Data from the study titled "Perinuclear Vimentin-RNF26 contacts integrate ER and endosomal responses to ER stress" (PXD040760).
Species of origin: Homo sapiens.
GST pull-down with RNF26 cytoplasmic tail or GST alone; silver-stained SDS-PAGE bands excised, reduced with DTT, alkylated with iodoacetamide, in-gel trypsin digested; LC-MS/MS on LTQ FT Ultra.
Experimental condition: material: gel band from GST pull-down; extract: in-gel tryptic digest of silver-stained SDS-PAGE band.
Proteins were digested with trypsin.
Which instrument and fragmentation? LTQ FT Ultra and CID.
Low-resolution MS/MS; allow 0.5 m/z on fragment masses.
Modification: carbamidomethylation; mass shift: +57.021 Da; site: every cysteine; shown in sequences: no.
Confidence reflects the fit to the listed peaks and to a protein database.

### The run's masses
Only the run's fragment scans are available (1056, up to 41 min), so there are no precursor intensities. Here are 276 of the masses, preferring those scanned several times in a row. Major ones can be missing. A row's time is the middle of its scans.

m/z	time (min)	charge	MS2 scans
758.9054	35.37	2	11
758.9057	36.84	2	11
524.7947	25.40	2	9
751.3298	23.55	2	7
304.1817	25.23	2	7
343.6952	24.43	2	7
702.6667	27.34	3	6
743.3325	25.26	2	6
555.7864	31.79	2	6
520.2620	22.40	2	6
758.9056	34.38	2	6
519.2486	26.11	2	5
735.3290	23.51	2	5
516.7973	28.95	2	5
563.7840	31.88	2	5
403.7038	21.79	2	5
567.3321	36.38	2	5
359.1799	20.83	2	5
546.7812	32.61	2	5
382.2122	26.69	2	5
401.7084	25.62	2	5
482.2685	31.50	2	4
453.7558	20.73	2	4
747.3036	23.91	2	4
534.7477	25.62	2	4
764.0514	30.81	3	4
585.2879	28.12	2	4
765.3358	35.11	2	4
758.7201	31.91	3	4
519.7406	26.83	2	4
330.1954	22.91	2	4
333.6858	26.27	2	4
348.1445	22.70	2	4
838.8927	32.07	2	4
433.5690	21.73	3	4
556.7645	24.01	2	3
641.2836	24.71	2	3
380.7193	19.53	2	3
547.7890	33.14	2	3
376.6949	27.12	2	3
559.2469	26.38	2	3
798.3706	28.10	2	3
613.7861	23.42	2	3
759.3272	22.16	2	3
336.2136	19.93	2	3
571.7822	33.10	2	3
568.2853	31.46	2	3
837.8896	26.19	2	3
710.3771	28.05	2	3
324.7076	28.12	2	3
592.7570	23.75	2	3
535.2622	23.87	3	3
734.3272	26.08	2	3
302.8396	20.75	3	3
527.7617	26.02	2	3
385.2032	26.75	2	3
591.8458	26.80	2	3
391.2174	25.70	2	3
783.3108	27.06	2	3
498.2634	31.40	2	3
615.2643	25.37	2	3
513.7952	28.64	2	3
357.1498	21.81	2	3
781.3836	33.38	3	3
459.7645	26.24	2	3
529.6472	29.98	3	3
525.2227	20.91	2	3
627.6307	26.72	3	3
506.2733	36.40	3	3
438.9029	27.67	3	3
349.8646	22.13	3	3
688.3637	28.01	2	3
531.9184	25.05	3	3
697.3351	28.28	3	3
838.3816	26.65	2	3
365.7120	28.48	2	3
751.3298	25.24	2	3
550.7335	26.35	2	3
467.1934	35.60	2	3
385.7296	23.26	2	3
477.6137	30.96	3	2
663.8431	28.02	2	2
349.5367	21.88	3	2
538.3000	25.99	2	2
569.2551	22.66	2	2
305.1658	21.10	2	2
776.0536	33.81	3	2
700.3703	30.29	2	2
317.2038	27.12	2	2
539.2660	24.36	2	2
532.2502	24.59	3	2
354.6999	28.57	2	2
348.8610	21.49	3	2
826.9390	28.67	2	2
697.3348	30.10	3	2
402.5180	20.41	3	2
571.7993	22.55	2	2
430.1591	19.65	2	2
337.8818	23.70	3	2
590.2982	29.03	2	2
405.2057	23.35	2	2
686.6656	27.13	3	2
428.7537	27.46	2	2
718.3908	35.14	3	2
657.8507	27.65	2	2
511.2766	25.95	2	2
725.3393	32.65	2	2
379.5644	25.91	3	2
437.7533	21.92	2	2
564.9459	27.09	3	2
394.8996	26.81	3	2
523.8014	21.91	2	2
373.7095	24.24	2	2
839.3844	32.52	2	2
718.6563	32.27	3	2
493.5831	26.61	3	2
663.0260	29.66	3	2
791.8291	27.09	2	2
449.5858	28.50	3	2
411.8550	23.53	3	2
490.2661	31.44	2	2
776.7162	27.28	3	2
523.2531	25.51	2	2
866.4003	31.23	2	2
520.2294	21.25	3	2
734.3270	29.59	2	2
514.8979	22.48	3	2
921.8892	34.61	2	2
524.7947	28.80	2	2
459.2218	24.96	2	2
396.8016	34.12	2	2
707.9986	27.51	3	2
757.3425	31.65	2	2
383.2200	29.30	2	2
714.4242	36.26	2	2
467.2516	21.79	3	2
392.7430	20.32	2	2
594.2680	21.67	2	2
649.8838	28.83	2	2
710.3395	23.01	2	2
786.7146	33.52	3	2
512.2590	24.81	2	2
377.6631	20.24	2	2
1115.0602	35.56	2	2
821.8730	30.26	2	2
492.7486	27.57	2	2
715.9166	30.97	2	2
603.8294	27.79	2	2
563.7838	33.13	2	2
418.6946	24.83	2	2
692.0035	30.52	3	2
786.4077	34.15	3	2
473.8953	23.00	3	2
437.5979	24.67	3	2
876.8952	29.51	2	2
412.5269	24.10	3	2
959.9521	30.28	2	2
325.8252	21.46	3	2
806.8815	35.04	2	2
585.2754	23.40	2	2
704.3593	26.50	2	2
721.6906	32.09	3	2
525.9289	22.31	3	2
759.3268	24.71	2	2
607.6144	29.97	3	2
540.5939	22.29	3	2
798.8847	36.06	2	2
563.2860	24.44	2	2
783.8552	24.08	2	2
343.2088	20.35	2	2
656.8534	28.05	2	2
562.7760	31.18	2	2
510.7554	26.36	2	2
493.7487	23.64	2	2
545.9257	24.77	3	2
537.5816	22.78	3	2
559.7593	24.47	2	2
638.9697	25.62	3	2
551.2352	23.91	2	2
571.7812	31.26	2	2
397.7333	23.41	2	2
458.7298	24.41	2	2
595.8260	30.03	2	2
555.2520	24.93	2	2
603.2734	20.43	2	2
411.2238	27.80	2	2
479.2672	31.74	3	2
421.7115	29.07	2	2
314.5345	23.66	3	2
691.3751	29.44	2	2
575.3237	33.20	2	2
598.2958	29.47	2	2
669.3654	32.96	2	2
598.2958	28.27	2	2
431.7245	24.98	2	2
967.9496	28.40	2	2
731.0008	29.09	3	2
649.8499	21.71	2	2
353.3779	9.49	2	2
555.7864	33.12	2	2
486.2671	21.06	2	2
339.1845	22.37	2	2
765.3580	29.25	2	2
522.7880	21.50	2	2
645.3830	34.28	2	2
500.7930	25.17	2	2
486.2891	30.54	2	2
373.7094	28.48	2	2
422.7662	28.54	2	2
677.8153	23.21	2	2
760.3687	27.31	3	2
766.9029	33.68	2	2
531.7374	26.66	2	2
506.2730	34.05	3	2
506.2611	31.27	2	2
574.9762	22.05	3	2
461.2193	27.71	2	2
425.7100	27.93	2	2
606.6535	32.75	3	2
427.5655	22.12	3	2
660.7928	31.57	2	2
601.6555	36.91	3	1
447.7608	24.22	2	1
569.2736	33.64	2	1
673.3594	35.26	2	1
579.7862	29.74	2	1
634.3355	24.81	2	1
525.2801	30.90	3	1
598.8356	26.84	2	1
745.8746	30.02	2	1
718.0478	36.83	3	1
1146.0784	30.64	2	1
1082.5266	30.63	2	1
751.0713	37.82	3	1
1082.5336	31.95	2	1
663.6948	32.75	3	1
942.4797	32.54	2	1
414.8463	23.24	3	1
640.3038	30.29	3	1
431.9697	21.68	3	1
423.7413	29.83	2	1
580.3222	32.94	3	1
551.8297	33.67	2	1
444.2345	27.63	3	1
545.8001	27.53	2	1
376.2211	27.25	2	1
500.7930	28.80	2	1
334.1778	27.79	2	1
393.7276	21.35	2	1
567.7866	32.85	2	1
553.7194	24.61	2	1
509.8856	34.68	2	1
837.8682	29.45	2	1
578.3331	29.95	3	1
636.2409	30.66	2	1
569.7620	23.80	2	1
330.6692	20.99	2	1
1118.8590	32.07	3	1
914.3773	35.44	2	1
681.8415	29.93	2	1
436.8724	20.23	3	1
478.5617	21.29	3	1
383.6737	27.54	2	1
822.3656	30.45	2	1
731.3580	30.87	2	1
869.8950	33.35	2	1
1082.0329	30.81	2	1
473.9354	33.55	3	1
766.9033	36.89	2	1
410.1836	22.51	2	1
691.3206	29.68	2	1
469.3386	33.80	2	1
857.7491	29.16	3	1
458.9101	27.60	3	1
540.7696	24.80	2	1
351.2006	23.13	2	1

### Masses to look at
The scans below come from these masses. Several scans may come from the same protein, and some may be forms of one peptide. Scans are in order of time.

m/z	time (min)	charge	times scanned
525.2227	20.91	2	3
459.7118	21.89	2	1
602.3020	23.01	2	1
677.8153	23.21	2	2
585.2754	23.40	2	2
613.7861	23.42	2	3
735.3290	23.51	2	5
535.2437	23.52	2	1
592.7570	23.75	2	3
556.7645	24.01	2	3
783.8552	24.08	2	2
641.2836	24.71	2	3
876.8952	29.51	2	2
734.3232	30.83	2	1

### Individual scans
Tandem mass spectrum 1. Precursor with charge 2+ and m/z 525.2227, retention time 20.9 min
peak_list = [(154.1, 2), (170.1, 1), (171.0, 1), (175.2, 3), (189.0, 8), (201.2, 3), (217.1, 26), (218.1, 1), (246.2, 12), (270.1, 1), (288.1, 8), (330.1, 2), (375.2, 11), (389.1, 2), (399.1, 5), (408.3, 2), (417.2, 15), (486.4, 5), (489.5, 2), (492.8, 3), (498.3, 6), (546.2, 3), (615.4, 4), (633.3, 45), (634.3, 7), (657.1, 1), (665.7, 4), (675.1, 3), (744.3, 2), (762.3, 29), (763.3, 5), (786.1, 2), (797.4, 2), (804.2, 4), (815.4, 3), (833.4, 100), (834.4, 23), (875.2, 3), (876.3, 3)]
Peak labels:
- 175.2: y_1
- 246.2: y_2
- 375.2: y_3
- 633.3: y_5
- 762.3: y_6
- 833.4: y_7
- 217.1: b_2
- 288.1: b_3
- 417.2: b_4
- 546.2: b_5
- 804.2: b_7
- 486.4: y_4-H2O
- 615.4: y_5-H2O
- 744.3: y_6-H2O
- 815.4: y_7-H2O
- 270.1: b_3-H2O
- 399.1: b_4-H2O
- 189.0: a_2
- 389.1: a_4
- 634.3: y_5 M+1
- 763.3: y_6 M+1
- 834.4: y_7 M+1
Assignment: SEAEEEEAR, 99%
Source protein: E3 ubiquitin-protein ligase RNF26 (RNF26, Q9BY78)

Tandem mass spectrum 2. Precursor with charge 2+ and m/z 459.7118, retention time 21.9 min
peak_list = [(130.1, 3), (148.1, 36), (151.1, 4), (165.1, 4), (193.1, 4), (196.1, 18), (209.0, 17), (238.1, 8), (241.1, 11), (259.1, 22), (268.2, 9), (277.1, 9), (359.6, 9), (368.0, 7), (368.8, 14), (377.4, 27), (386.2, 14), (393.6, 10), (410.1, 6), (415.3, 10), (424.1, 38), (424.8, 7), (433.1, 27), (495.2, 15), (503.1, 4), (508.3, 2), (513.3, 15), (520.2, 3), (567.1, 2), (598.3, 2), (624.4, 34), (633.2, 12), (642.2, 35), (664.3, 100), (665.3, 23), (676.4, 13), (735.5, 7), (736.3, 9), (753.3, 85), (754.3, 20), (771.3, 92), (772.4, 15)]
Peak labels:
- 148.1: y_1
- 277.1: y_2
- 520.2: y_4
- 633.2: y_5
- 513.3: b_4
- 642.2: b_5
- 771.3: b_6
- 259.1: y_2-H2O
- 503.1: y_4-NH3
- 268.2: b_2-H2O
- 495.2: b_4-H2O
- 624.4: b_5-H2O
- 753.3: b_6-H2O
- 386.2: b_6²⁺ or y_6-H2O²⁺
- 772.4: b_6 M+1
Assignment: ERLNEEE, 99%
Source protein: E3 ubiquitin-protein ligase RNF26 (RNF26, Q9BY78)

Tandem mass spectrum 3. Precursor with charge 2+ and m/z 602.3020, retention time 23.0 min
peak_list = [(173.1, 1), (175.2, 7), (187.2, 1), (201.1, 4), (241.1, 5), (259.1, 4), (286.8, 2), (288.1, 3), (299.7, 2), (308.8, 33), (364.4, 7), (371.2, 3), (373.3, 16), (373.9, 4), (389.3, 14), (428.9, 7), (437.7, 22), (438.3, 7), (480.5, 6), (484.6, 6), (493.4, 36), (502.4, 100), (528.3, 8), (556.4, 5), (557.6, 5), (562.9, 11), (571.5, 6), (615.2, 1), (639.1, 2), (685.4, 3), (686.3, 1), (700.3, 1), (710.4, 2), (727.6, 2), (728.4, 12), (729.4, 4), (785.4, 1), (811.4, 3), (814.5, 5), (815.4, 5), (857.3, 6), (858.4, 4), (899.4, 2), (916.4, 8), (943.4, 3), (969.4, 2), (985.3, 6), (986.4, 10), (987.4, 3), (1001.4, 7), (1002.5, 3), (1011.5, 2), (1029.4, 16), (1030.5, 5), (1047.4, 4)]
Peak labels:
- 175.2: y_1
- 288.1: y_2
- 389.3: y_3
- 308.8: y_5²⁺
- 373.3: y_6²⁺
- 437.7: y_7²⁺
- 502.4: y_8²⁺
- 201.1: b_2
- 815.4: b_7
- 916.4: b_8
- 1029.4: b_9
- 371.2: y_3-H2O
- 528.3: y_4-NH3
- 728.4: y_6-NH3
- 986.4: y_8-NH3
- 493.4: y_8-H2O²⁺
- 899.4: b_8-NH3
- 1011.5: b_9-H2O
- 173.1: a_2
- 729.4: y_6-NH3 M+1
- 987.4: y_8-NH3 M+1
- 1030.5: b_9 M+1
Assignment: AEEEEARTIR, 99%
Source protein: E3 ubiquitin-protein ligase RNF26 (RNF26, Q9BY78)

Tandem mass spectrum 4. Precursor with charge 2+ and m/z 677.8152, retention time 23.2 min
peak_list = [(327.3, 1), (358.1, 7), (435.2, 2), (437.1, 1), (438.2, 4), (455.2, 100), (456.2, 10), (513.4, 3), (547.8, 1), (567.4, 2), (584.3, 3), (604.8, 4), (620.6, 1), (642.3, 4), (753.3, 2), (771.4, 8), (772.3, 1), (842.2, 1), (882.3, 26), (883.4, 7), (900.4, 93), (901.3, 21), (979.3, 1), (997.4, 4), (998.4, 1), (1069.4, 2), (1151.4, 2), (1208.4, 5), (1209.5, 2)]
Against scan 2, this peptide measures about 436.21 Da heavier. Shared peaks include scan 2's b_4, b_5 and b_6. Shifted by that mass: that scan's y_1 to 584.3 (y_6 here), y_5 to 1069.4 (y_10 here).
Peak labels:
- 358.1: y_4
- 455.2: y_5
- 584.3: y_6
- 1069.4: y_10
- 513.4: b_4
- 642.3: b_5
- 771.4: b_6
- 900.4: b_7
- 997.4: b_8
- 1151.4: b_10
- 438.2: y_5-NH3
- 753.3: b_6-H2O
- 882.3: b_7-H2O
- 456.2: y_5 M+1
- 772.3: b_6 M+1
- 901.3: b_7 M+1
- 998.4: b_8 M+1
Assignment: ERLNEEEPPGGQ, 99%
Source protein: E3 ubiquitin-protein ligase RNF26 (RNF26, Q9BY78)

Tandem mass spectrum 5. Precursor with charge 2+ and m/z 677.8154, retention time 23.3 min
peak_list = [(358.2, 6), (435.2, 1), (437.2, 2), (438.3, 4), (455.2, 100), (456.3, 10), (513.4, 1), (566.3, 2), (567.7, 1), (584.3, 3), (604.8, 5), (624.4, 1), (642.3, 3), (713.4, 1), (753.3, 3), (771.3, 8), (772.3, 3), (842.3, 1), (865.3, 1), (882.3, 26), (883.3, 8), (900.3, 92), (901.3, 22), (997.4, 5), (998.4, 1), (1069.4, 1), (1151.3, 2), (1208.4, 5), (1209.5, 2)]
Same precursor as scan 4 and at about the same time. Shared peaks include scan 4's b_5, b_6, b_7, b_8, y_4, y_5 and y_6.
Peak labels:
- 358.2: y_4
- 455.2: y_5
- 584.3: y_6
- 642.3: b_5
- 771.3: b_6
- 900.3: b_7
- 997.4: b_8
- 438.3: y_5-NH3
- 566.3: y_6-H2O
- 753.3: b_6-H2O
- 882.3: b_7-H2O
- 456.3: y_5 M+1
- 772.3: b_6 M+1
- 901.3: b_7 M+1
- 998.4: b_8 M+1
Assignment: ERLNEEEPPGGQ, 99%
Source protein: E3 ubiquitin-protein ligase RNF26 (RNF26, Q9BY78)

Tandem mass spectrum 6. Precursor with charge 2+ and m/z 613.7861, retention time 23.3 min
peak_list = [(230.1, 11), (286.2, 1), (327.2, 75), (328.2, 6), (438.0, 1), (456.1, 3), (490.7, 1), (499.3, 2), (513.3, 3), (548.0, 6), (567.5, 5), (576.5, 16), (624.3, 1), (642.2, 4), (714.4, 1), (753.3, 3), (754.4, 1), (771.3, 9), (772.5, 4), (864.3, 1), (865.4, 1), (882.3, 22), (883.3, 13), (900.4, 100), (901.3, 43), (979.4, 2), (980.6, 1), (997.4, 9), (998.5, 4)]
Relative to scan 4, this peptide measures about 128.06 Da lighter. The peaks in common include scan 4's b_4, b_5, b_6, b_7 and b_8. Shifted by that mass: that scan's y_4 to 230.1 (y_3 here), y_5 to 327.2 (y_4 here), y_6 to 456.1 (y_5 here).
Peak labels:
- 230.1: y_3
- 327.2: y_4
- 456.1: y_5
- 513.3: b_4
- 642.2: b_5
- 771.3: b_6
- 900.4: b_7
- 997.4: b_8
- 499.3: b_8²⁺
- 576.5: b_10²⁺
- 624.3: b_5-H2O
- 753.3: b_6-H2O
- 882.3: b_7-H2O
- 979.4: b_8-H2O
- 883.3: b_7-H2O M+1
- 901.3: b_7 M+1
- 980.6: b_8-H2O M+1
- 998.5: b_8 M+1
Assignment: ERLNEEEPPGG, 99%
Source protein: E3 ubiquitin-protein ligase RNF26 (RNF26, Q9BY78)

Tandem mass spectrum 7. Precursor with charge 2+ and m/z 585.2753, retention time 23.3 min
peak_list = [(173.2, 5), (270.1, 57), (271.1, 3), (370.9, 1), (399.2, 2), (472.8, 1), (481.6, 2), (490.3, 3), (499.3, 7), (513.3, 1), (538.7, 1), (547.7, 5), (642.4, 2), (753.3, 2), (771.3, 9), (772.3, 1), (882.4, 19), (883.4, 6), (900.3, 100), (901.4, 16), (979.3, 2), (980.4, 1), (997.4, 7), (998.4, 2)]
Compared with scan 6, this peptide measures about 57.02 Da lighter. Shared peaks include scan 6's b_4, b_5, b_7, b_8 and b_8²⁺. Moved by the same mass, divided by the ion's charge: scan 6's b_10²⁺ to 547.7 (b_9²⁺ here), y_3 to 173.2 (y_2 here), y_4 to 270.1 (y_3 here).
Peak labels:
- 173.2: y_2
- 270.1: y_3
- 513.3: b_4
- 642.4: b_5
- 900.3: b_7
- 997.4: b_8
- 499.3: b_8²⁺
- 547.7: b_9²⁺
- 882.4: b_7-H2O
- 490.3: b_8-H2O²⁺
- 771.3: y_7 or b_6
- 901.4: b_7 M+1
- 998.4: b_8 M+1
Assignment: ERLNEEEPPG, 99%
Source protein: E3 ubiquitin-protein ligase RNF26 (RNF26, Q9BY78)

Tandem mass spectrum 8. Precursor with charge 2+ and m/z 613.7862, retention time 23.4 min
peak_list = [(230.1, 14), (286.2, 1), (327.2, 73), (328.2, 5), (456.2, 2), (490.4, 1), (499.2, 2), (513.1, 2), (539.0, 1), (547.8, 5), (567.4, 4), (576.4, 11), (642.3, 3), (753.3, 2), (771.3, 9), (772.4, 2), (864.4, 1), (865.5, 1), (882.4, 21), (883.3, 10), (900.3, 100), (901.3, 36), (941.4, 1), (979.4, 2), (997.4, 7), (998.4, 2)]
Same precursor as scan 6 and at about the same time. Shared peaks include scan 6's b_6, b_7, b_8, b_8²⁺, b_10²⁺, y_3, y_4 and y_5.
Peak labels:
- 230.1: y_3
- 327.2: y_4
- 456.2: y_5
- 941.4: y_9
- 286.2: b_2
- 642.3: b_5
- 771.3: b_6
- 900.3: b_7
- 997.4: b_8
- 499.2: b_8²⁺
- 547.8: b_9²⁺
- 576.4: b_10²⁺
- 753.3: b_6-H2O
- 882.4: b_7-H2O
- 979.4: b_8-H2O
- 772.4: b_6 M+1
- 901.3: b_7 M+1
- 998.4: b_8 M+1
Assignment: ERLNEEEPPGG, 99%
Source protein: E3 ubiquitin-protein ligase RNF26 (RNF26, Q9BY78)

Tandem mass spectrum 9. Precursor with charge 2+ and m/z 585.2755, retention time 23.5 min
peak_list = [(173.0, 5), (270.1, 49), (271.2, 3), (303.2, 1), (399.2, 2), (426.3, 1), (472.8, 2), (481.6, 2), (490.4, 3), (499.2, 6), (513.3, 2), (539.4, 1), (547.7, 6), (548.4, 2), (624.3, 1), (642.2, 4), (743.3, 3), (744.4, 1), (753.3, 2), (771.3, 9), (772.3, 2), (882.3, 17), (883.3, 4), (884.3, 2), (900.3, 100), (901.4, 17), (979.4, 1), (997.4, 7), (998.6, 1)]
The same precursor as scan 7 and at about the same time. Recurring here: scan 7's b_5, b_7, b_8, b_8²⁺, b_9²⁺, y_2 and y_3.
Peak labels:
- 173.0: y_2
- 270.1: y_3
- 642.2: b_5
- 900.3: b_7
- 997.4: b_8
- 499.2: b_8²⁺
- 547.7: b_9²⁺
- 882.3: b_7-H2O
- 979.4: b_8-H2O
- 743.3: a_6
- 771.3: y_7 or b_6
- 901.4: b_7 M+1
- 998.6: b_8 M+1
Assignment: ERLNEEEPPG, 99%
Source protein: E3 ubiquitin-protein ligase RNF26 (RNF26, Q9BY78)

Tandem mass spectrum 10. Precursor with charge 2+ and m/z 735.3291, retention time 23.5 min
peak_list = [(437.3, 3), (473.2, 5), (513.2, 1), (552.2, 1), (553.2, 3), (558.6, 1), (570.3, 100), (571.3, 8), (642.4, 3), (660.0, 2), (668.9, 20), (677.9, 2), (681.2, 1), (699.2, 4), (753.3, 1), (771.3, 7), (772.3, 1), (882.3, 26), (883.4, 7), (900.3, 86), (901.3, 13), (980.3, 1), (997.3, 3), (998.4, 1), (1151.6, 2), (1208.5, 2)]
Against scan 5, this peptide measures about 115.03 Da heavier. The peaks in common include scan 5's b_5, b_6, b_7 and b_8. Shifted by that mass: scan 5's y_4 to 473.2 (y_5 here), y_5 to 570.3 (y_6 here), y_6 to 699.2 (y_7 here).
Peak labels:
- 473.2: y_5
- 570.3: y_6
- 699.2: y_7
- 513.2: b_4
- 642.4: b_5
- 771.3: b_6
- 900.3: b_7
- 997.3: b_8
- 1151.6: b_10
- 1208.5: b_11
- 668.9: b_12²⁺
- 552.2: y_6-H2O
- 553.2: y_6-NH3
- 681.2: y_7-H2O
- 753.3: b_6-H2O
- 882.3: b_7-H2O
- 571.3: y_6 M+1
- 772.3: b_6 M+1
- 901.3: b_7 M+1
- 998.4: b_8 M+1
Assignment: ERLNEEEPPGGQD, 99%
Source protein: E3 ubiquitin-protein ligase RNF26 (RNF26, Q9BY78)

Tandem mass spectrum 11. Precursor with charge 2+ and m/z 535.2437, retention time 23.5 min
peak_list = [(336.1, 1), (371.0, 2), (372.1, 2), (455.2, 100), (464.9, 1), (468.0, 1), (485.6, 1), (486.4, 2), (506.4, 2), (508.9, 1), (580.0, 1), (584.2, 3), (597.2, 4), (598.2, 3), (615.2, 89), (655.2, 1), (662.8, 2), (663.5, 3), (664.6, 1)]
Against scan 4, the neutral mass is about 285.14 Da lighter. Recurring here: that scan's y_5 and y_6. Moved by the same mass: that scan's b_7 to 615.2 (b_5 here).
Peak labels:
- 455.2: y_5
- 584.2: y_6
- 615.2: b_5
- 597.2: b_5-H2O
Assignment: LNEEEPPGGQ, 60%
Source protein: E3 ubiquitin-protein ligase RNF26 (RNF26, Q9BY78), if the peptide is right

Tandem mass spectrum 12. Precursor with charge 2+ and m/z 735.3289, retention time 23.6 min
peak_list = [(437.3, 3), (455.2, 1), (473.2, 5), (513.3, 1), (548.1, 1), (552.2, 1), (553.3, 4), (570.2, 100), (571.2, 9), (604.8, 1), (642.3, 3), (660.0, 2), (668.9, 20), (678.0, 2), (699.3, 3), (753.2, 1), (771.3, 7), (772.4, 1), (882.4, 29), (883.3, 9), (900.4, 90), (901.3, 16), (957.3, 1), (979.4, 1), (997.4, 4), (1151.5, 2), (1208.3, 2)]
The same precursor as scan 10 and at about the same time. Recurring here: scan 10's b_6, b_7, b_8, b_10, b_12²⁺, y_5, y_6 and y_7.
Peak labels:
- 473.2: y_5
- 570.2: y_6
- 699.3: y_7
- 513.3: b_4
- 642.3: b_5
- 771.3: b_6
- 900.4: b_7
- 997.4: b_8
- 1151.5: b_10
- 668.9: b_12²⁺
- 552.2: y_6-H2O
- 553.3: y_6-NH3
- 882.4: b_7-H2O
- 571.2: y_6 M+1
- 772.4: b_6 M+1
- 901.3: b_7 M+1
Assignment: ERLNEEEPPGGQD, 99%
Source protein: E3 ubiquitin-protein ligase RNF26 (RNF26, Q9BY78)

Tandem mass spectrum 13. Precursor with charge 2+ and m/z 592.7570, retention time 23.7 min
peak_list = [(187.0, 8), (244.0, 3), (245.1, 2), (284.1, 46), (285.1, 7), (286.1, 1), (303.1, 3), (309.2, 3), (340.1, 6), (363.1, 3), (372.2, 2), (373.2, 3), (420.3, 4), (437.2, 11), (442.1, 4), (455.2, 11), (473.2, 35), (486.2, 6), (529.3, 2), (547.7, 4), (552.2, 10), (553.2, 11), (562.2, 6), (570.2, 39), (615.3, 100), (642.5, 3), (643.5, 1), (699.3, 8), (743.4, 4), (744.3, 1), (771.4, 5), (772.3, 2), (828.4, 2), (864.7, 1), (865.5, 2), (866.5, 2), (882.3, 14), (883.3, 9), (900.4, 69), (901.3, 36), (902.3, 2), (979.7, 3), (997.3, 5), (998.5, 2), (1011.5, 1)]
Against scan 12, the neutral mass is about 285.14 Da lighter. The peaks in common include scan 12's y_5, y_6 and y_7. Moved by the same mass: scan 12's b_6 to 486.2 (b_4 here), b_7 to 615.3 (b_5 here).
Peak labels:
- 473.2: y_5
- 570.2: y_6
- 699.3: y_7
- 486.2: b_4
- 615.3: b_5
- 455.2: y_5-H2O
- 552.2: y_6-H2O
- 553.2: y_6-NH3
- 340.1: b_3-NH3
Assignment: LNEEEPPGGQD, 99%
Source protein: E3 ubiquitin-protein ligase RNF26 (RNF26, Q9BY78)

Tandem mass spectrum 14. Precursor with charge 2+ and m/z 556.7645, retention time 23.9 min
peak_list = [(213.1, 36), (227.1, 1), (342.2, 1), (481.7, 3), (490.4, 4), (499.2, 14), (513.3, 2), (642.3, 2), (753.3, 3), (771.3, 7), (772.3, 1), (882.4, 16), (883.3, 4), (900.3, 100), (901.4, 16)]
Compared with scan 7, the neutral mass is about 57.02 Da lighter. Recurring here: that scan's b_4, b_5, b_7 and b_8²⁺. Shifted by that mass: that scan's y_3 to 213.1 (y_2 here).
Peak labels:
- 213.1: y_2
- 342.2: y_3
- 513.3: b_4
- 642.3: b_5
- 771.3: b_6
- 900.3: b_7
- 499.2: b_8²⁺
- 753.3: b_6-H2O
- 882.4: b_7-H2O
- 490.4: b_8-H2O²⁺
- 772.3: b_6 M+1
- 901.4: b_7 M+1
Assignment: ERLNEEEPP, 99%
Source protein: E3 ubiquitin-protein ligase RNF26 (RNF26, Q9BY78)

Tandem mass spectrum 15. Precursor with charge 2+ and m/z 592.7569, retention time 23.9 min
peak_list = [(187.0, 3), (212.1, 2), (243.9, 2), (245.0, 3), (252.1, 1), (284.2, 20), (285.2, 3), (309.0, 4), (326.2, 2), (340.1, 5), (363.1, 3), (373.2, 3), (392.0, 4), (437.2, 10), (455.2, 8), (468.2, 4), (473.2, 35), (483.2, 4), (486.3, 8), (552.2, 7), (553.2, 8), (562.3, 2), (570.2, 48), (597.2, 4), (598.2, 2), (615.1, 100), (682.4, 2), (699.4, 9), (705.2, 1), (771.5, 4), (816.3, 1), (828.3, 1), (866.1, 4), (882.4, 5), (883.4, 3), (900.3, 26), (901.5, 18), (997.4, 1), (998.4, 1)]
Same precursor as scan 13 and at about the same time. Shared peaks include scan 13's b_4, b_5, y_5, y_6 and y_7.
Peak labels:
- 473.2: y_5
- 570.2: y_6
- 699.4: y_7
- 486.3: b_4
- 615.1: b_5
- 243.9: y_2-H2O
- 245.0: y_2-NH3
- 455.2: y_5-H2O
- 552.2: y_6-H2O
- 553.2: y_6-NH3
- 340.1: b_3-NH3
- 468.2: b_4-H2O
- 597.2: b_5-H2O
Assignment: LNEEEPPGGQD, 99%
Source protein: E3 ubiquitin-protein ligase RNF26 (RNF26, Q9BY78)

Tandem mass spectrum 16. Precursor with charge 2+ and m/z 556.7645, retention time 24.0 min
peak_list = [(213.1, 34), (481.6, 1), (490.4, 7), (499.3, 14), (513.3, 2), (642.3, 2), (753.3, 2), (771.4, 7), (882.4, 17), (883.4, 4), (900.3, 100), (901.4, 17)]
The same precursor as scan 14 and at about the same time. Shared peaks include scan 14's b_4, b_5, b_6, b_7, b_8²⁺ and y_2.
Peak labels:
- 213.1: y_2
- 513.3: b_4
- 642.3: b_5
- 771.4: b_6
- 900.3: b_7
- 499.3: b_8²⁺
- 753.3: b_6-H2O
- 882.4: b_7-H2O
- 490.4: b_8-H2O²⁺
- 901.4: b_7 M+1
Assignment: ERLNEEEPP, 99%
Source protein: E3 ubiquitin-protein ligase RNF26 (RNF26, Q9BY78)

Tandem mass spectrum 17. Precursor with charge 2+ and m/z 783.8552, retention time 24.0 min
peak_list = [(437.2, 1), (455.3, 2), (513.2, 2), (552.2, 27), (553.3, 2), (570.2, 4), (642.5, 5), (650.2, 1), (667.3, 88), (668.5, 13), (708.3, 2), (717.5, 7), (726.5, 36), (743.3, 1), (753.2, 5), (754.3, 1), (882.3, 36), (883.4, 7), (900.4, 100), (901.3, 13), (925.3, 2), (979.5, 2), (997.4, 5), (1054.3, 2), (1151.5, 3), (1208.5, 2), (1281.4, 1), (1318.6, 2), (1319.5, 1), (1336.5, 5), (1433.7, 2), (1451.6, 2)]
Compared with scan 10, this peptide measures about 97.05 Da heavier. The peaks in common include that scan's b_4, b_7, b_8, b_10 and b_11. Moved by the same mass: that scan's y_5 to 570.2 (y_6 here), y_6 to 667.3 (y_7 here).
Peak labels:
- 570.2: y_6
- 667.3: y_7
- 513.2: b_4
- 900.4: b_7
- 997.4: b_8
- 1151.5: b_10
- 1208.5: b_11
- 1336.5: b_12
- 1451.6: b_13
- 726.5: b_13²⁺
- 455.3: y_5-H2O
- 552.2: y_6-H2O
- 650.2: y_7-NH3
- 753.2: b_6-H2O
- 882.3: b_7-H2O
- 1318.6: b_12-H2O
- 1433.7: b_13-H2O
- 553.3: y_6-H2O M+1
- 901.3: b_7 M+1
Assignment: ERLNEEEPPGGQDP, 99%
Source protein: E3 ubiquitin-protein ligase RNF26 (RNF26, Q9BY78)

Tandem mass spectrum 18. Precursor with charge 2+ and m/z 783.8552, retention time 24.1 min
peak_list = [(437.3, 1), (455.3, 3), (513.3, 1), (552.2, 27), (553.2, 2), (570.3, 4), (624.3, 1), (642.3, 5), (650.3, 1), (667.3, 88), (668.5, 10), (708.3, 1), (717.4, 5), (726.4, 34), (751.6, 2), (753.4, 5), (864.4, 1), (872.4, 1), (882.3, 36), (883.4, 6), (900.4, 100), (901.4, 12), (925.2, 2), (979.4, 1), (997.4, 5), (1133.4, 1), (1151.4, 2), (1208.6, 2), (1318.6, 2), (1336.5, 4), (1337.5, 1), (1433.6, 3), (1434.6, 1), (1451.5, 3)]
Same precursor as scan 17 and at about the same time. Shared peaks include that scan's b_7, b_8, b_11, b_12, b_13, b_13²⁺, y_6 and y_7.
Peak labels:
- 570.3: y_6
- 667.3: y_7
- 642.3: b_5
- 900.4: b_7
- 997.4: b_8
- 1208.6: b_11
- 1336.5: b_12
- 1451.5: b_13
- 726.4: b_13²⁺
- 455.3: y_5-H2O
- 552.2: y_6-H2O
- 753.4: b_6-H2O
- 882.3: b_7-H2O
- 979.4: b_8-H2O
- 1318.6: b_12-H2O
- 1433.6: b_13-H2O
- 901.4: b_7 M+1
- 1337.5: b_12 M+1
Assignment: ERLNEEEPPGGQDP, 99%
Source protein: E3 ubiquitin-protein ligase RNF26 (RNF26, Q9BY78)

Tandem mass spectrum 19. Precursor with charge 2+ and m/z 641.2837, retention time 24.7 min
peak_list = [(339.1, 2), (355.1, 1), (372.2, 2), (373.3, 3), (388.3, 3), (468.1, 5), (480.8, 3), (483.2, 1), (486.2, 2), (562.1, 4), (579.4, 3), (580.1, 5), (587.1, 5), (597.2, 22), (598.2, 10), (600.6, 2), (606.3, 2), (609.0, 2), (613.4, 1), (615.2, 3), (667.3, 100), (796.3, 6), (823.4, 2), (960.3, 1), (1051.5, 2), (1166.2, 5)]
Against scan 13, the neutral mass is about 97.05 Da heavier. The peaks in common include scan 13's b_4 and b_5. Shifted by that mass: that scan's y_6 to 667.3 (y_7 here), y_7 to 796.3 (y_8 here).
Peak labels:
- 667.3: y_7
- 796.3: y_8
- 486.2: b_4
- 615.2: b_5
- 1051.5: b_10
- 339.1: b_3-H2O
- 468.1: b_4-H2O
- 597.2: b_5-H2O
- 587.1: a_5
Assignment: LNEEEPPGGQDP, 90%
Source protein: E3 ubiquitin-protein ligase RNF26 (RNF26, Q9BY78)

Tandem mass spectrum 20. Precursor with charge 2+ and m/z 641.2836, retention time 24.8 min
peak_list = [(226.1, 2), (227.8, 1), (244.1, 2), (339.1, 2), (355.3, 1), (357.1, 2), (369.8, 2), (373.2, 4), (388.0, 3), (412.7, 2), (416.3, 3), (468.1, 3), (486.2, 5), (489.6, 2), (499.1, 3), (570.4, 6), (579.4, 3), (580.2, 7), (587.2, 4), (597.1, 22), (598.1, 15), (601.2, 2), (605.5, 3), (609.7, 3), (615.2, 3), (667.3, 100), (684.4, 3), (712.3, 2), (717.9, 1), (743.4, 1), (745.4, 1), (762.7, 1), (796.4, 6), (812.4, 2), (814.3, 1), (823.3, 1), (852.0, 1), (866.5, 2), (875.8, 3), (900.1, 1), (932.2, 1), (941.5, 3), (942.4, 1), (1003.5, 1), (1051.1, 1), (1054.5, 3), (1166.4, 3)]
The same precursor as scan 19 and at about the same time. Shared peaks include scan 19's b_4, b_5, y_7 and y_8.
Peak labels:
- 416.3: y_4
- 570.4: y_6
- 667.3: y_7
- 796.4: y_8
- 1054.5: y_10
- 486.2: b_4
- 615.2: b_5
- 1166.4: b_11
- 468.1: b_4-H2O
- 597.1: b_5-H2O
- 587.2: a_5
- 684.4: a_6
Assignment: LNEEEPPGGQDP, 99%
Source protein: E3 ubiquitin-protein ligase RNF26 (RNF26, Q9BY78)

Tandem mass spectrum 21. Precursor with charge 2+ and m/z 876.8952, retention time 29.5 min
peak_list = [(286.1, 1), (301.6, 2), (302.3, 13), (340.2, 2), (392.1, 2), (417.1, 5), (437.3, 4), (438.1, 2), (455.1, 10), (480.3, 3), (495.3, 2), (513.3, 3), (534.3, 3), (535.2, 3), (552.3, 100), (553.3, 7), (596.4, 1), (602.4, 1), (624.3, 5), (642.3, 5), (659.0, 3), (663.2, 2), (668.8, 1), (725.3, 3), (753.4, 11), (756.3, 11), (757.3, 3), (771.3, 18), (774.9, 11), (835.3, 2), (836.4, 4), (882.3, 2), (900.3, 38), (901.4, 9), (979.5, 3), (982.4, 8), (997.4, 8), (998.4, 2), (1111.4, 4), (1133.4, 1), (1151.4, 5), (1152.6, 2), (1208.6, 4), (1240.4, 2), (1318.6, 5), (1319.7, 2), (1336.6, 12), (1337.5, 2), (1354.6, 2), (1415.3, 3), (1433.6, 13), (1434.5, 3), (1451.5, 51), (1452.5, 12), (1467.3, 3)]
Compared with scan 17, the neutral mass is about 186.08 Da heavier. Recurring here: that scan's b_4, b_7, b_8, b_10, b_11, b_12 and b_13. Moved by the same mass: scan 17's y_6 to 756.3 (y_7 here).
Peak labels:
- 302.3: y_2
- 417.1: y_3
- 756.3: y_7
- 982.4: y_9
- 1111.4: y_10
- 1240.4: y_11
- 286.1: b_2
- 513.3: b_4
- 642.3: b_5
- 771.3: b_6
- 900.3: b_7
- 997.4: b_8
- 1151.4: b_10
- 1208.6: b_11
- 1336.6: b_12
- 1451.5: b_13
- 774.9: b_14²⁺
- 835.3: y_8-H2O
- 836.4: y_8-NH3
- 624.3: b_5-H2O
- 753.4: b_6-H2O
- 882.3: b_7-H2O
- 979.5: b_8-H2O
- 1318.6: b_12-H2O
- 1433.6: b_13-H2O
- 757.3: y_7 M+1
- 901.4: b_7 M+1
- 998.4: b_8 M+1
- 1152.6: b_10 M+1
- 1452.5: b_13 M+1
Assignment: ERLNEEEPPGGQDPW, 99%
Source protein: E3 ubiquitin-protein ligase RNF26 (RNF26, Q9BY78)

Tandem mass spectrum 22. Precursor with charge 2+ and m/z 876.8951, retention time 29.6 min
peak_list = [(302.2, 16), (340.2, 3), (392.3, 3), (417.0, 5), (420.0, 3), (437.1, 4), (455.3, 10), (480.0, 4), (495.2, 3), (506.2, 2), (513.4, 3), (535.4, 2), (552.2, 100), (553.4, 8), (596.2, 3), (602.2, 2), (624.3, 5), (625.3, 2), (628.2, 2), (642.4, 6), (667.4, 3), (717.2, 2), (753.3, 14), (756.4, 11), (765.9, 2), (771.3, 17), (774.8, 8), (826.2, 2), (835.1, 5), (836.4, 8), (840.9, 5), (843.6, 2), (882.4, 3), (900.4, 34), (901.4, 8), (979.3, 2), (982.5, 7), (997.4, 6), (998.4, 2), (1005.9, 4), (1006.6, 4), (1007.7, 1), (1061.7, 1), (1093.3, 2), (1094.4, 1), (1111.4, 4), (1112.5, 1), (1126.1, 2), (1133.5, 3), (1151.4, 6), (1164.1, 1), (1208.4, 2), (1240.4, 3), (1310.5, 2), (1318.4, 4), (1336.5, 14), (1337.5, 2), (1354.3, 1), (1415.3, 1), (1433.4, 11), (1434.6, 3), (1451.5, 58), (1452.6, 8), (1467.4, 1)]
The same precursor as scan 21 and at about the same time. Recurring here: scan 21's b_12, b_13, y_2, y_3, y_7, y_9, y_10 and y_11.
Peak labels:
- 302.2: y_2
- 417.0: y_3
- 602.2: y_5
- 756.4: y_7
- 982.5: y_9
- 1111.4: y_10
- 1240.4: y_11
- 513.4: b_4
- 642.4: b_5
- 771.3: b_6
- 900.4: b_7
- 997.4: b_8
- 1151.4: b_10
- 1208.4: b_11
- 1336.5: b_12
- 1451.5: b_13
- 836.4: y_8-NH3
- 495.2: b_4-H2O
- 624.3: b_5-H2O
- 753.3: b_6-H2O
- 882.4: b_7-H2O
- 1133.5: b_10-H2O
- 1318.4: b_12-H2O
- 1433.4: b_13-H2O
- 901.4: b_7 M+1
- 998.4: b_8 M+1
- 1112.5: y_10 M+1
- 1452.6: b_13 M+1
Assignment: ERLNEEEPPGGQDPW, 99%
Source protein: E3 ubiquitin-protein ligase RNF26 (RNF26, Q9BY78)

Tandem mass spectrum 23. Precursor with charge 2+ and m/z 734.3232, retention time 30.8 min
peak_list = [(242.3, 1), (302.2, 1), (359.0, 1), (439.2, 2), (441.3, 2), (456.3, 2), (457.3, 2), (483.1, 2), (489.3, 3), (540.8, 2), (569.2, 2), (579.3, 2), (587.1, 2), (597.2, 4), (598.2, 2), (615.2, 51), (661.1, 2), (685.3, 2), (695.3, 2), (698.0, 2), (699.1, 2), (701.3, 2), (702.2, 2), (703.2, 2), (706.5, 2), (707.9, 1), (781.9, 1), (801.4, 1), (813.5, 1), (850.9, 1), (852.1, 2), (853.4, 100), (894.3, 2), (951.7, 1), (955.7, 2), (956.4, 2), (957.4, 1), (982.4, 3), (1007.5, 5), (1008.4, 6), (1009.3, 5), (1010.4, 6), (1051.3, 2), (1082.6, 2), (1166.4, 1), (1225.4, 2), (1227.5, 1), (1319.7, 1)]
Against scan 19, the neutral mass is about 186.08 Da heavier. Shared peaks include that scan's b_5. Moved by the same mass: that scan's y_7 to 853.4 (y_8 here), y_8 to 982.4 (y_9 here).
Peak labels:
- 853.4: y_8
- 982.4: y_9
- 615.2: b_5
- 597.2: b_5-H2O
Assignment: LNEEEPPGGQDPW, 65%
Source protein: E3 ubiquitin-protein ligase RNF26 (RNF26, Q9BY78), if the peptide is right

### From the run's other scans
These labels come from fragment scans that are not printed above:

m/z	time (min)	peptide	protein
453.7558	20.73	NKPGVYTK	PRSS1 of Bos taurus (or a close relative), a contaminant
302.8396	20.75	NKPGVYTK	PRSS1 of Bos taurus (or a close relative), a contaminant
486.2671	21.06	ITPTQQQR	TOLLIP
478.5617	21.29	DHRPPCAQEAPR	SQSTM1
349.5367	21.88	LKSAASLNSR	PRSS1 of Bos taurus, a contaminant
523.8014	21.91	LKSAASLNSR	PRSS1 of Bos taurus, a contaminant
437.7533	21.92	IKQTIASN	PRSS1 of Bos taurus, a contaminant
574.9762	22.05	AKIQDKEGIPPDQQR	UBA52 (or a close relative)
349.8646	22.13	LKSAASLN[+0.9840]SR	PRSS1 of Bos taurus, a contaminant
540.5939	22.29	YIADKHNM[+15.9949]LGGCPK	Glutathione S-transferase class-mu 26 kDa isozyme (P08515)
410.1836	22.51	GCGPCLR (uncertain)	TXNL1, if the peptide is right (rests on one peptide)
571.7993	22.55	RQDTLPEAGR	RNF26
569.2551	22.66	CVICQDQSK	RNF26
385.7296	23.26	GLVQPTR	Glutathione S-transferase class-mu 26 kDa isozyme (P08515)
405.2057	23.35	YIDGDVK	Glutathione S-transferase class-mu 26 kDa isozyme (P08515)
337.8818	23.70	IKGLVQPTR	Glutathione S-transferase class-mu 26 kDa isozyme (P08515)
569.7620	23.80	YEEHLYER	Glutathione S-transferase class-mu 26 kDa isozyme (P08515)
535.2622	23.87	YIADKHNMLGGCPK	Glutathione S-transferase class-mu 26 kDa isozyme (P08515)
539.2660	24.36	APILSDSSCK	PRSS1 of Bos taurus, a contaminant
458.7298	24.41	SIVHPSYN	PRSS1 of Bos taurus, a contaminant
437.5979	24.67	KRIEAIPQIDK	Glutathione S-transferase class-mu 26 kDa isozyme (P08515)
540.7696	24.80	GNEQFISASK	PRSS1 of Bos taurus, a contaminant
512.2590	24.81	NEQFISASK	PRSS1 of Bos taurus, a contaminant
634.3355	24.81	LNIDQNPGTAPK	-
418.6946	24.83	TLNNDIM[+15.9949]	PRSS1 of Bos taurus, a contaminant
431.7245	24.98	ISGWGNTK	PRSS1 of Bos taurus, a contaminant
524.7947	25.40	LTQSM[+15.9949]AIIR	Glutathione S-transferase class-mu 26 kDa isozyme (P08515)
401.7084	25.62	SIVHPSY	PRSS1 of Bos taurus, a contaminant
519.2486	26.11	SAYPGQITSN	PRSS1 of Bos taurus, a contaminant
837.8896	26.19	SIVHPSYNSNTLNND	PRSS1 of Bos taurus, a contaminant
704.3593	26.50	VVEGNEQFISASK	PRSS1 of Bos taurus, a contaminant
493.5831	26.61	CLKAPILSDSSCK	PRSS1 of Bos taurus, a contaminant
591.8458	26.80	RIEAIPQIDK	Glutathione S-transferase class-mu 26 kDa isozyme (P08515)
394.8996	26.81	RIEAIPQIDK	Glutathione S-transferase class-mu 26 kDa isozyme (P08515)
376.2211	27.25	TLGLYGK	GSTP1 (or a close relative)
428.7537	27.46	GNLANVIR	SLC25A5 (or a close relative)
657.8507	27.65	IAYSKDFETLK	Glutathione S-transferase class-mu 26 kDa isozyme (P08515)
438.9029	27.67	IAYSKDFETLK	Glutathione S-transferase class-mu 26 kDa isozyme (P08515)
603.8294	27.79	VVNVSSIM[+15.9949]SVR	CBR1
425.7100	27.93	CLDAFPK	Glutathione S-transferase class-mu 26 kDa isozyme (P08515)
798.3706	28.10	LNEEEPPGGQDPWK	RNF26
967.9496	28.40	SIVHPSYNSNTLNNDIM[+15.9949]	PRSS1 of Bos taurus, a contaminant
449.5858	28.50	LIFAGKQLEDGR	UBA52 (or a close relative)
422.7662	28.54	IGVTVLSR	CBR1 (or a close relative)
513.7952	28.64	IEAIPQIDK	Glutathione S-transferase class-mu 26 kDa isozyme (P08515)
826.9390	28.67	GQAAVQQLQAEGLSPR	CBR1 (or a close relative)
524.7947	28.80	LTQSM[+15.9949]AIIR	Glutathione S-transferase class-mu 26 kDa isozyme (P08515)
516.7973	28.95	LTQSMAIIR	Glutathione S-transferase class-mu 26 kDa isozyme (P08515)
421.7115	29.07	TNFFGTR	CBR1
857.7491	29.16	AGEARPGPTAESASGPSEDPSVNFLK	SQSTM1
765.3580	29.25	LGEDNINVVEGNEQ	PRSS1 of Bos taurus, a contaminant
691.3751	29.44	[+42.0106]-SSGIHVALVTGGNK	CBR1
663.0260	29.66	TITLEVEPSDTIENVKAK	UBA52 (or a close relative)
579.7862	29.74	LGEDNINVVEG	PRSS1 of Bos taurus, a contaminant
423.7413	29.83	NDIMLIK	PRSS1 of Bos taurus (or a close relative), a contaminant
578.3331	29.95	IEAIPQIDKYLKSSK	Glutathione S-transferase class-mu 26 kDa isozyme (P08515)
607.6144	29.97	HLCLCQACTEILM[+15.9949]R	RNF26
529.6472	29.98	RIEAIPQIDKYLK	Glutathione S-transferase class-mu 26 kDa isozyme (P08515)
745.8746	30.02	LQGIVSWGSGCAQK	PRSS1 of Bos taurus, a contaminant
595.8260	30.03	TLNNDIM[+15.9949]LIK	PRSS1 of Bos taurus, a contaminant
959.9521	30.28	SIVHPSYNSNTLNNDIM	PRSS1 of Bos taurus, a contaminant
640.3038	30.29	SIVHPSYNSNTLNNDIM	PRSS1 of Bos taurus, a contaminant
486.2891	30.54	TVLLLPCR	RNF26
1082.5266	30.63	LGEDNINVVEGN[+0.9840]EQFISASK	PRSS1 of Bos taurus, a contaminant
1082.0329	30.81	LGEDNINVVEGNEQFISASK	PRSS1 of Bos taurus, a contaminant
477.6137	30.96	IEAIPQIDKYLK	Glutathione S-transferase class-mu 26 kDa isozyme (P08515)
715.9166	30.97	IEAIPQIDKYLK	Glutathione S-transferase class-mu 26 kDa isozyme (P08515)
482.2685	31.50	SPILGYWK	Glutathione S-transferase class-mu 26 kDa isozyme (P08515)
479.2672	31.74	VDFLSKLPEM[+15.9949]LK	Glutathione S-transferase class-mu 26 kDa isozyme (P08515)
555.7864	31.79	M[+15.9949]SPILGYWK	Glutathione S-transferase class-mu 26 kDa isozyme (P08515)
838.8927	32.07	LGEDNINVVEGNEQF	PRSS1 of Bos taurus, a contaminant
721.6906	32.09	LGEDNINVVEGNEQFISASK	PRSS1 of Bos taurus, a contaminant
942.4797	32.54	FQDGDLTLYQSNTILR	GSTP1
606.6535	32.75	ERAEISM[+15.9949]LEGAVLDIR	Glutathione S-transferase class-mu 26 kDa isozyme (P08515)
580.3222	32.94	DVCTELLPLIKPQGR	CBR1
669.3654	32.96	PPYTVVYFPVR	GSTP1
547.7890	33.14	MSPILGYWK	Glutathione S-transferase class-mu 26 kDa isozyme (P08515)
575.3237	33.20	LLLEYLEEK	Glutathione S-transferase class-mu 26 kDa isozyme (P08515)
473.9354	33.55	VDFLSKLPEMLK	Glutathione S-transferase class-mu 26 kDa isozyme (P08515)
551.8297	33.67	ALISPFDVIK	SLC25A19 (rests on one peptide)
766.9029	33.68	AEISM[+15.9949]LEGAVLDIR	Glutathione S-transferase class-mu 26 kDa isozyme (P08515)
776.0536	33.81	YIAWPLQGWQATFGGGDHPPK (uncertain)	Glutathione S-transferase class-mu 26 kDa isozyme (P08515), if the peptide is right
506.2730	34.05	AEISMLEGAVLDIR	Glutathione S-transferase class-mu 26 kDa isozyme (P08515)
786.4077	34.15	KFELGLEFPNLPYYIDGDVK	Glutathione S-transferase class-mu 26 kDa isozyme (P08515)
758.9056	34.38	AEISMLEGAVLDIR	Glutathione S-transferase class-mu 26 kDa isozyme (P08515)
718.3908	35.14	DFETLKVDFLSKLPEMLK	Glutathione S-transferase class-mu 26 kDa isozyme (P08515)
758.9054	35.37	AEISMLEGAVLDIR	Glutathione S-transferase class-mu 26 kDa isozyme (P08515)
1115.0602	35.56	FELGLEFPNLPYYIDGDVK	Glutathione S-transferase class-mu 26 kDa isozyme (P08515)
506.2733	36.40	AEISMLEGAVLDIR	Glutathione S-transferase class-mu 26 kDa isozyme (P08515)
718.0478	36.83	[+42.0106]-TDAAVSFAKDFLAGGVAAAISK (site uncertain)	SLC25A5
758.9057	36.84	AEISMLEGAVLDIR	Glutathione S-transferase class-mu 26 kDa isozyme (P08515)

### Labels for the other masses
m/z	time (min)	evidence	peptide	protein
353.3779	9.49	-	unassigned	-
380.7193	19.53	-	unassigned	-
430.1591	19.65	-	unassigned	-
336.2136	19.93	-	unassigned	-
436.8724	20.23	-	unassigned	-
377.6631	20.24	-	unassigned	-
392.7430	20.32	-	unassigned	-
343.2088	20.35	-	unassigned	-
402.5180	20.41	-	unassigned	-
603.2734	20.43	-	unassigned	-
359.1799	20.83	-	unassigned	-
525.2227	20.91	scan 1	SEAEEEEAR	RNF26
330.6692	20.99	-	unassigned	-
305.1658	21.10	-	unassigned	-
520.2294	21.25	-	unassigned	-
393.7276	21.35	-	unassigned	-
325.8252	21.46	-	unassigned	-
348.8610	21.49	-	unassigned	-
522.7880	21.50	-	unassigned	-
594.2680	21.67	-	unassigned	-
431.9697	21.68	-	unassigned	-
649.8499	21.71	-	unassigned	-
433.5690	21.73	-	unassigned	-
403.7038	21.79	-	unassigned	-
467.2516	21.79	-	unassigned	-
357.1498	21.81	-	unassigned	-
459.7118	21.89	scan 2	ERLNEEE	RNF26
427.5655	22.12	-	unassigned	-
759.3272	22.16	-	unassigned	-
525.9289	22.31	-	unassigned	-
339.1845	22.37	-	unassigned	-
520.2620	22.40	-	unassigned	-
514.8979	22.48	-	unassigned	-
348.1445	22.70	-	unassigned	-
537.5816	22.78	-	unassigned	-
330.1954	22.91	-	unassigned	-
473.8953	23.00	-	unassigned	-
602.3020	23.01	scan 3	AEEEEARTIR	RNF26
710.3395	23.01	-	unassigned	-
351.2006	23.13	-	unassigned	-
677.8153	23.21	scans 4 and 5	ERLNEEEPPGGQ	RNF26
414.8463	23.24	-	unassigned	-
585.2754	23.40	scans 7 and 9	ERLNEEEPPG	RNF26
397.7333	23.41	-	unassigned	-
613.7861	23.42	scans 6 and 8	ERLNEEEPPGG	RNF26
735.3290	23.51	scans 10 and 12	ERLNEEEPPGGQD	RNF26
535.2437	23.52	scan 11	LNEEEPPGGQ (uncertain)	RNF26, if the peptide is right
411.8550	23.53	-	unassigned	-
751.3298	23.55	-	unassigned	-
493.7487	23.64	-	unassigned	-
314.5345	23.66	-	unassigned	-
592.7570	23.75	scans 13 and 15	LNEEEPPGGQD	RNF26
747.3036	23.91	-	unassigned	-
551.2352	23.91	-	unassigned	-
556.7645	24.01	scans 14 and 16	ERLNEEEPP	RNF26
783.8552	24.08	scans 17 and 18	ERLNEEEPPGGQDP	RNF26
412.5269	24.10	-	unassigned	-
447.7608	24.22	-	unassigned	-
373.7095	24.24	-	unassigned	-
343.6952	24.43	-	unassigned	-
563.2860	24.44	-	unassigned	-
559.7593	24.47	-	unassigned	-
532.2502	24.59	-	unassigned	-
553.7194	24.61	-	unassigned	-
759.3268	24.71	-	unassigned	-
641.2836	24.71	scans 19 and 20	LNEEEPPGGQDP	RNF26
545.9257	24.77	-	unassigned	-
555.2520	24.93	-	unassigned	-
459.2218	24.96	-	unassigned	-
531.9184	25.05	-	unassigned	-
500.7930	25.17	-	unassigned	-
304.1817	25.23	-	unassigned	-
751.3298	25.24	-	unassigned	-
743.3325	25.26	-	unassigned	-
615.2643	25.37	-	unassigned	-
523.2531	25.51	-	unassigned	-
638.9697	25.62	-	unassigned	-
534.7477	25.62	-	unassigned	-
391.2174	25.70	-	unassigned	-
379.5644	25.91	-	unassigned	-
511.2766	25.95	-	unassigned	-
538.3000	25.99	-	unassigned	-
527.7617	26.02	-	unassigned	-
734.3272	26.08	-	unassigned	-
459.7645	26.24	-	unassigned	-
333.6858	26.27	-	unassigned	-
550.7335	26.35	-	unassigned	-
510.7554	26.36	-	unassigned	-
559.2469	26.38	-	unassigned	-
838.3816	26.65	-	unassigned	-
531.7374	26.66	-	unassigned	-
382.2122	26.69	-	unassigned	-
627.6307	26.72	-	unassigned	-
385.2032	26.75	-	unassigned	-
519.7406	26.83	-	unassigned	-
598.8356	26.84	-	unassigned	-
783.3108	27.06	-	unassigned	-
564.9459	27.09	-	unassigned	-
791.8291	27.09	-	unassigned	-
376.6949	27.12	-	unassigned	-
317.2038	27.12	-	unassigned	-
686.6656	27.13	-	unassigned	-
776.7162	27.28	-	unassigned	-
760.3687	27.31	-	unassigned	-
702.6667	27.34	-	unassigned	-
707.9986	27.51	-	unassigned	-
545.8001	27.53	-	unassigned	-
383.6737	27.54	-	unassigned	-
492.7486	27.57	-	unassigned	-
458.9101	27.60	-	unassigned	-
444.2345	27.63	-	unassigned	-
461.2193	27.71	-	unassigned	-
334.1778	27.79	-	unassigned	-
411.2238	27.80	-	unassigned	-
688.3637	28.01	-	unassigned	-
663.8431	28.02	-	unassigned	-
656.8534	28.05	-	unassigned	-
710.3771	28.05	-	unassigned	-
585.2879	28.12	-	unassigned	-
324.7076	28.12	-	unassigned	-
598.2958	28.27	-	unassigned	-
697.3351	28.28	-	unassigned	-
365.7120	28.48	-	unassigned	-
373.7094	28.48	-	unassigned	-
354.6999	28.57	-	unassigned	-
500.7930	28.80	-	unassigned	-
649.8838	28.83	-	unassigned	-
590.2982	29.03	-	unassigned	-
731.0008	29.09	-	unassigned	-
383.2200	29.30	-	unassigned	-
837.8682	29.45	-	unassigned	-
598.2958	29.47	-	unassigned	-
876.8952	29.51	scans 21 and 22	ERLNEEEPPGGQDPW	RNF26
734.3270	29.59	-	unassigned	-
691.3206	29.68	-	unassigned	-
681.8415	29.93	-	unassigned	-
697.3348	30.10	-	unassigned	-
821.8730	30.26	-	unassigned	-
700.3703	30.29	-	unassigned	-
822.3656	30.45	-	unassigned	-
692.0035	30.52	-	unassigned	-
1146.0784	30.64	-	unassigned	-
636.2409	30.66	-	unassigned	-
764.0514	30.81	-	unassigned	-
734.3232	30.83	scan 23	LNEEEPPGGQDPW (uncertain)	RNF26, if the peptide is right
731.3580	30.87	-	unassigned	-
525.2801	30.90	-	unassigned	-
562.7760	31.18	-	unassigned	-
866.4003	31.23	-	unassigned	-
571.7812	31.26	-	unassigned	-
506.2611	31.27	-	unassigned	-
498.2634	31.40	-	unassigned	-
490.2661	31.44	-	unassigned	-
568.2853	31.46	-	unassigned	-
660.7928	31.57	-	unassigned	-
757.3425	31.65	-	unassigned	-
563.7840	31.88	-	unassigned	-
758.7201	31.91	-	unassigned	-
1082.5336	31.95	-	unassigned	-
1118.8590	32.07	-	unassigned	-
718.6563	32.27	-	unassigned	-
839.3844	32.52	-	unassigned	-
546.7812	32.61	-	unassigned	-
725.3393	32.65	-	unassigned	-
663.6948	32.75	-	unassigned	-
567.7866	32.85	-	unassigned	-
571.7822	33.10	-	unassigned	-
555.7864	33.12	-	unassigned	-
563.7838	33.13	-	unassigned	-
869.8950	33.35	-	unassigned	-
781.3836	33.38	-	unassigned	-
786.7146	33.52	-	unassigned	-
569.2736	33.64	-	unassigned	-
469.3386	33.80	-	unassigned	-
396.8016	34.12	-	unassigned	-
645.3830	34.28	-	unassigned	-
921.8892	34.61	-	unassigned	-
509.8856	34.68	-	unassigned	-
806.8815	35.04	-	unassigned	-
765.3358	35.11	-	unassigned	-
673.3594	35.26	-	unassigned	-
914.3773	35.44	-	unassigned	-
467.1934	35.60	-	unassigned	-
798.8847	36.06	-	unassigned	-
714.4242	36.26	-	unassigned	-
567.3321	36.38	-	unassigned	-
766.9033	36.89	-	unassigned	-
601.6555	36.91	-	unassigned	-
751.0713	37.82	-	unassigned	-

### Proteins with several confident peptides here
- Scans 1, 2, 3, 4, 5, 6, 7, 8, 9, 10, 12, 13, 14, 15, 16, 17, 18, 19, 20, 21 and 22: 12 peptides of E3 ubiquitin-protein ligase RNF26 (RNF26, Q9BY78). These scans cover residues 335-346 and 354-368 of its 433 residues. Scans 11 and 23 may belong here too.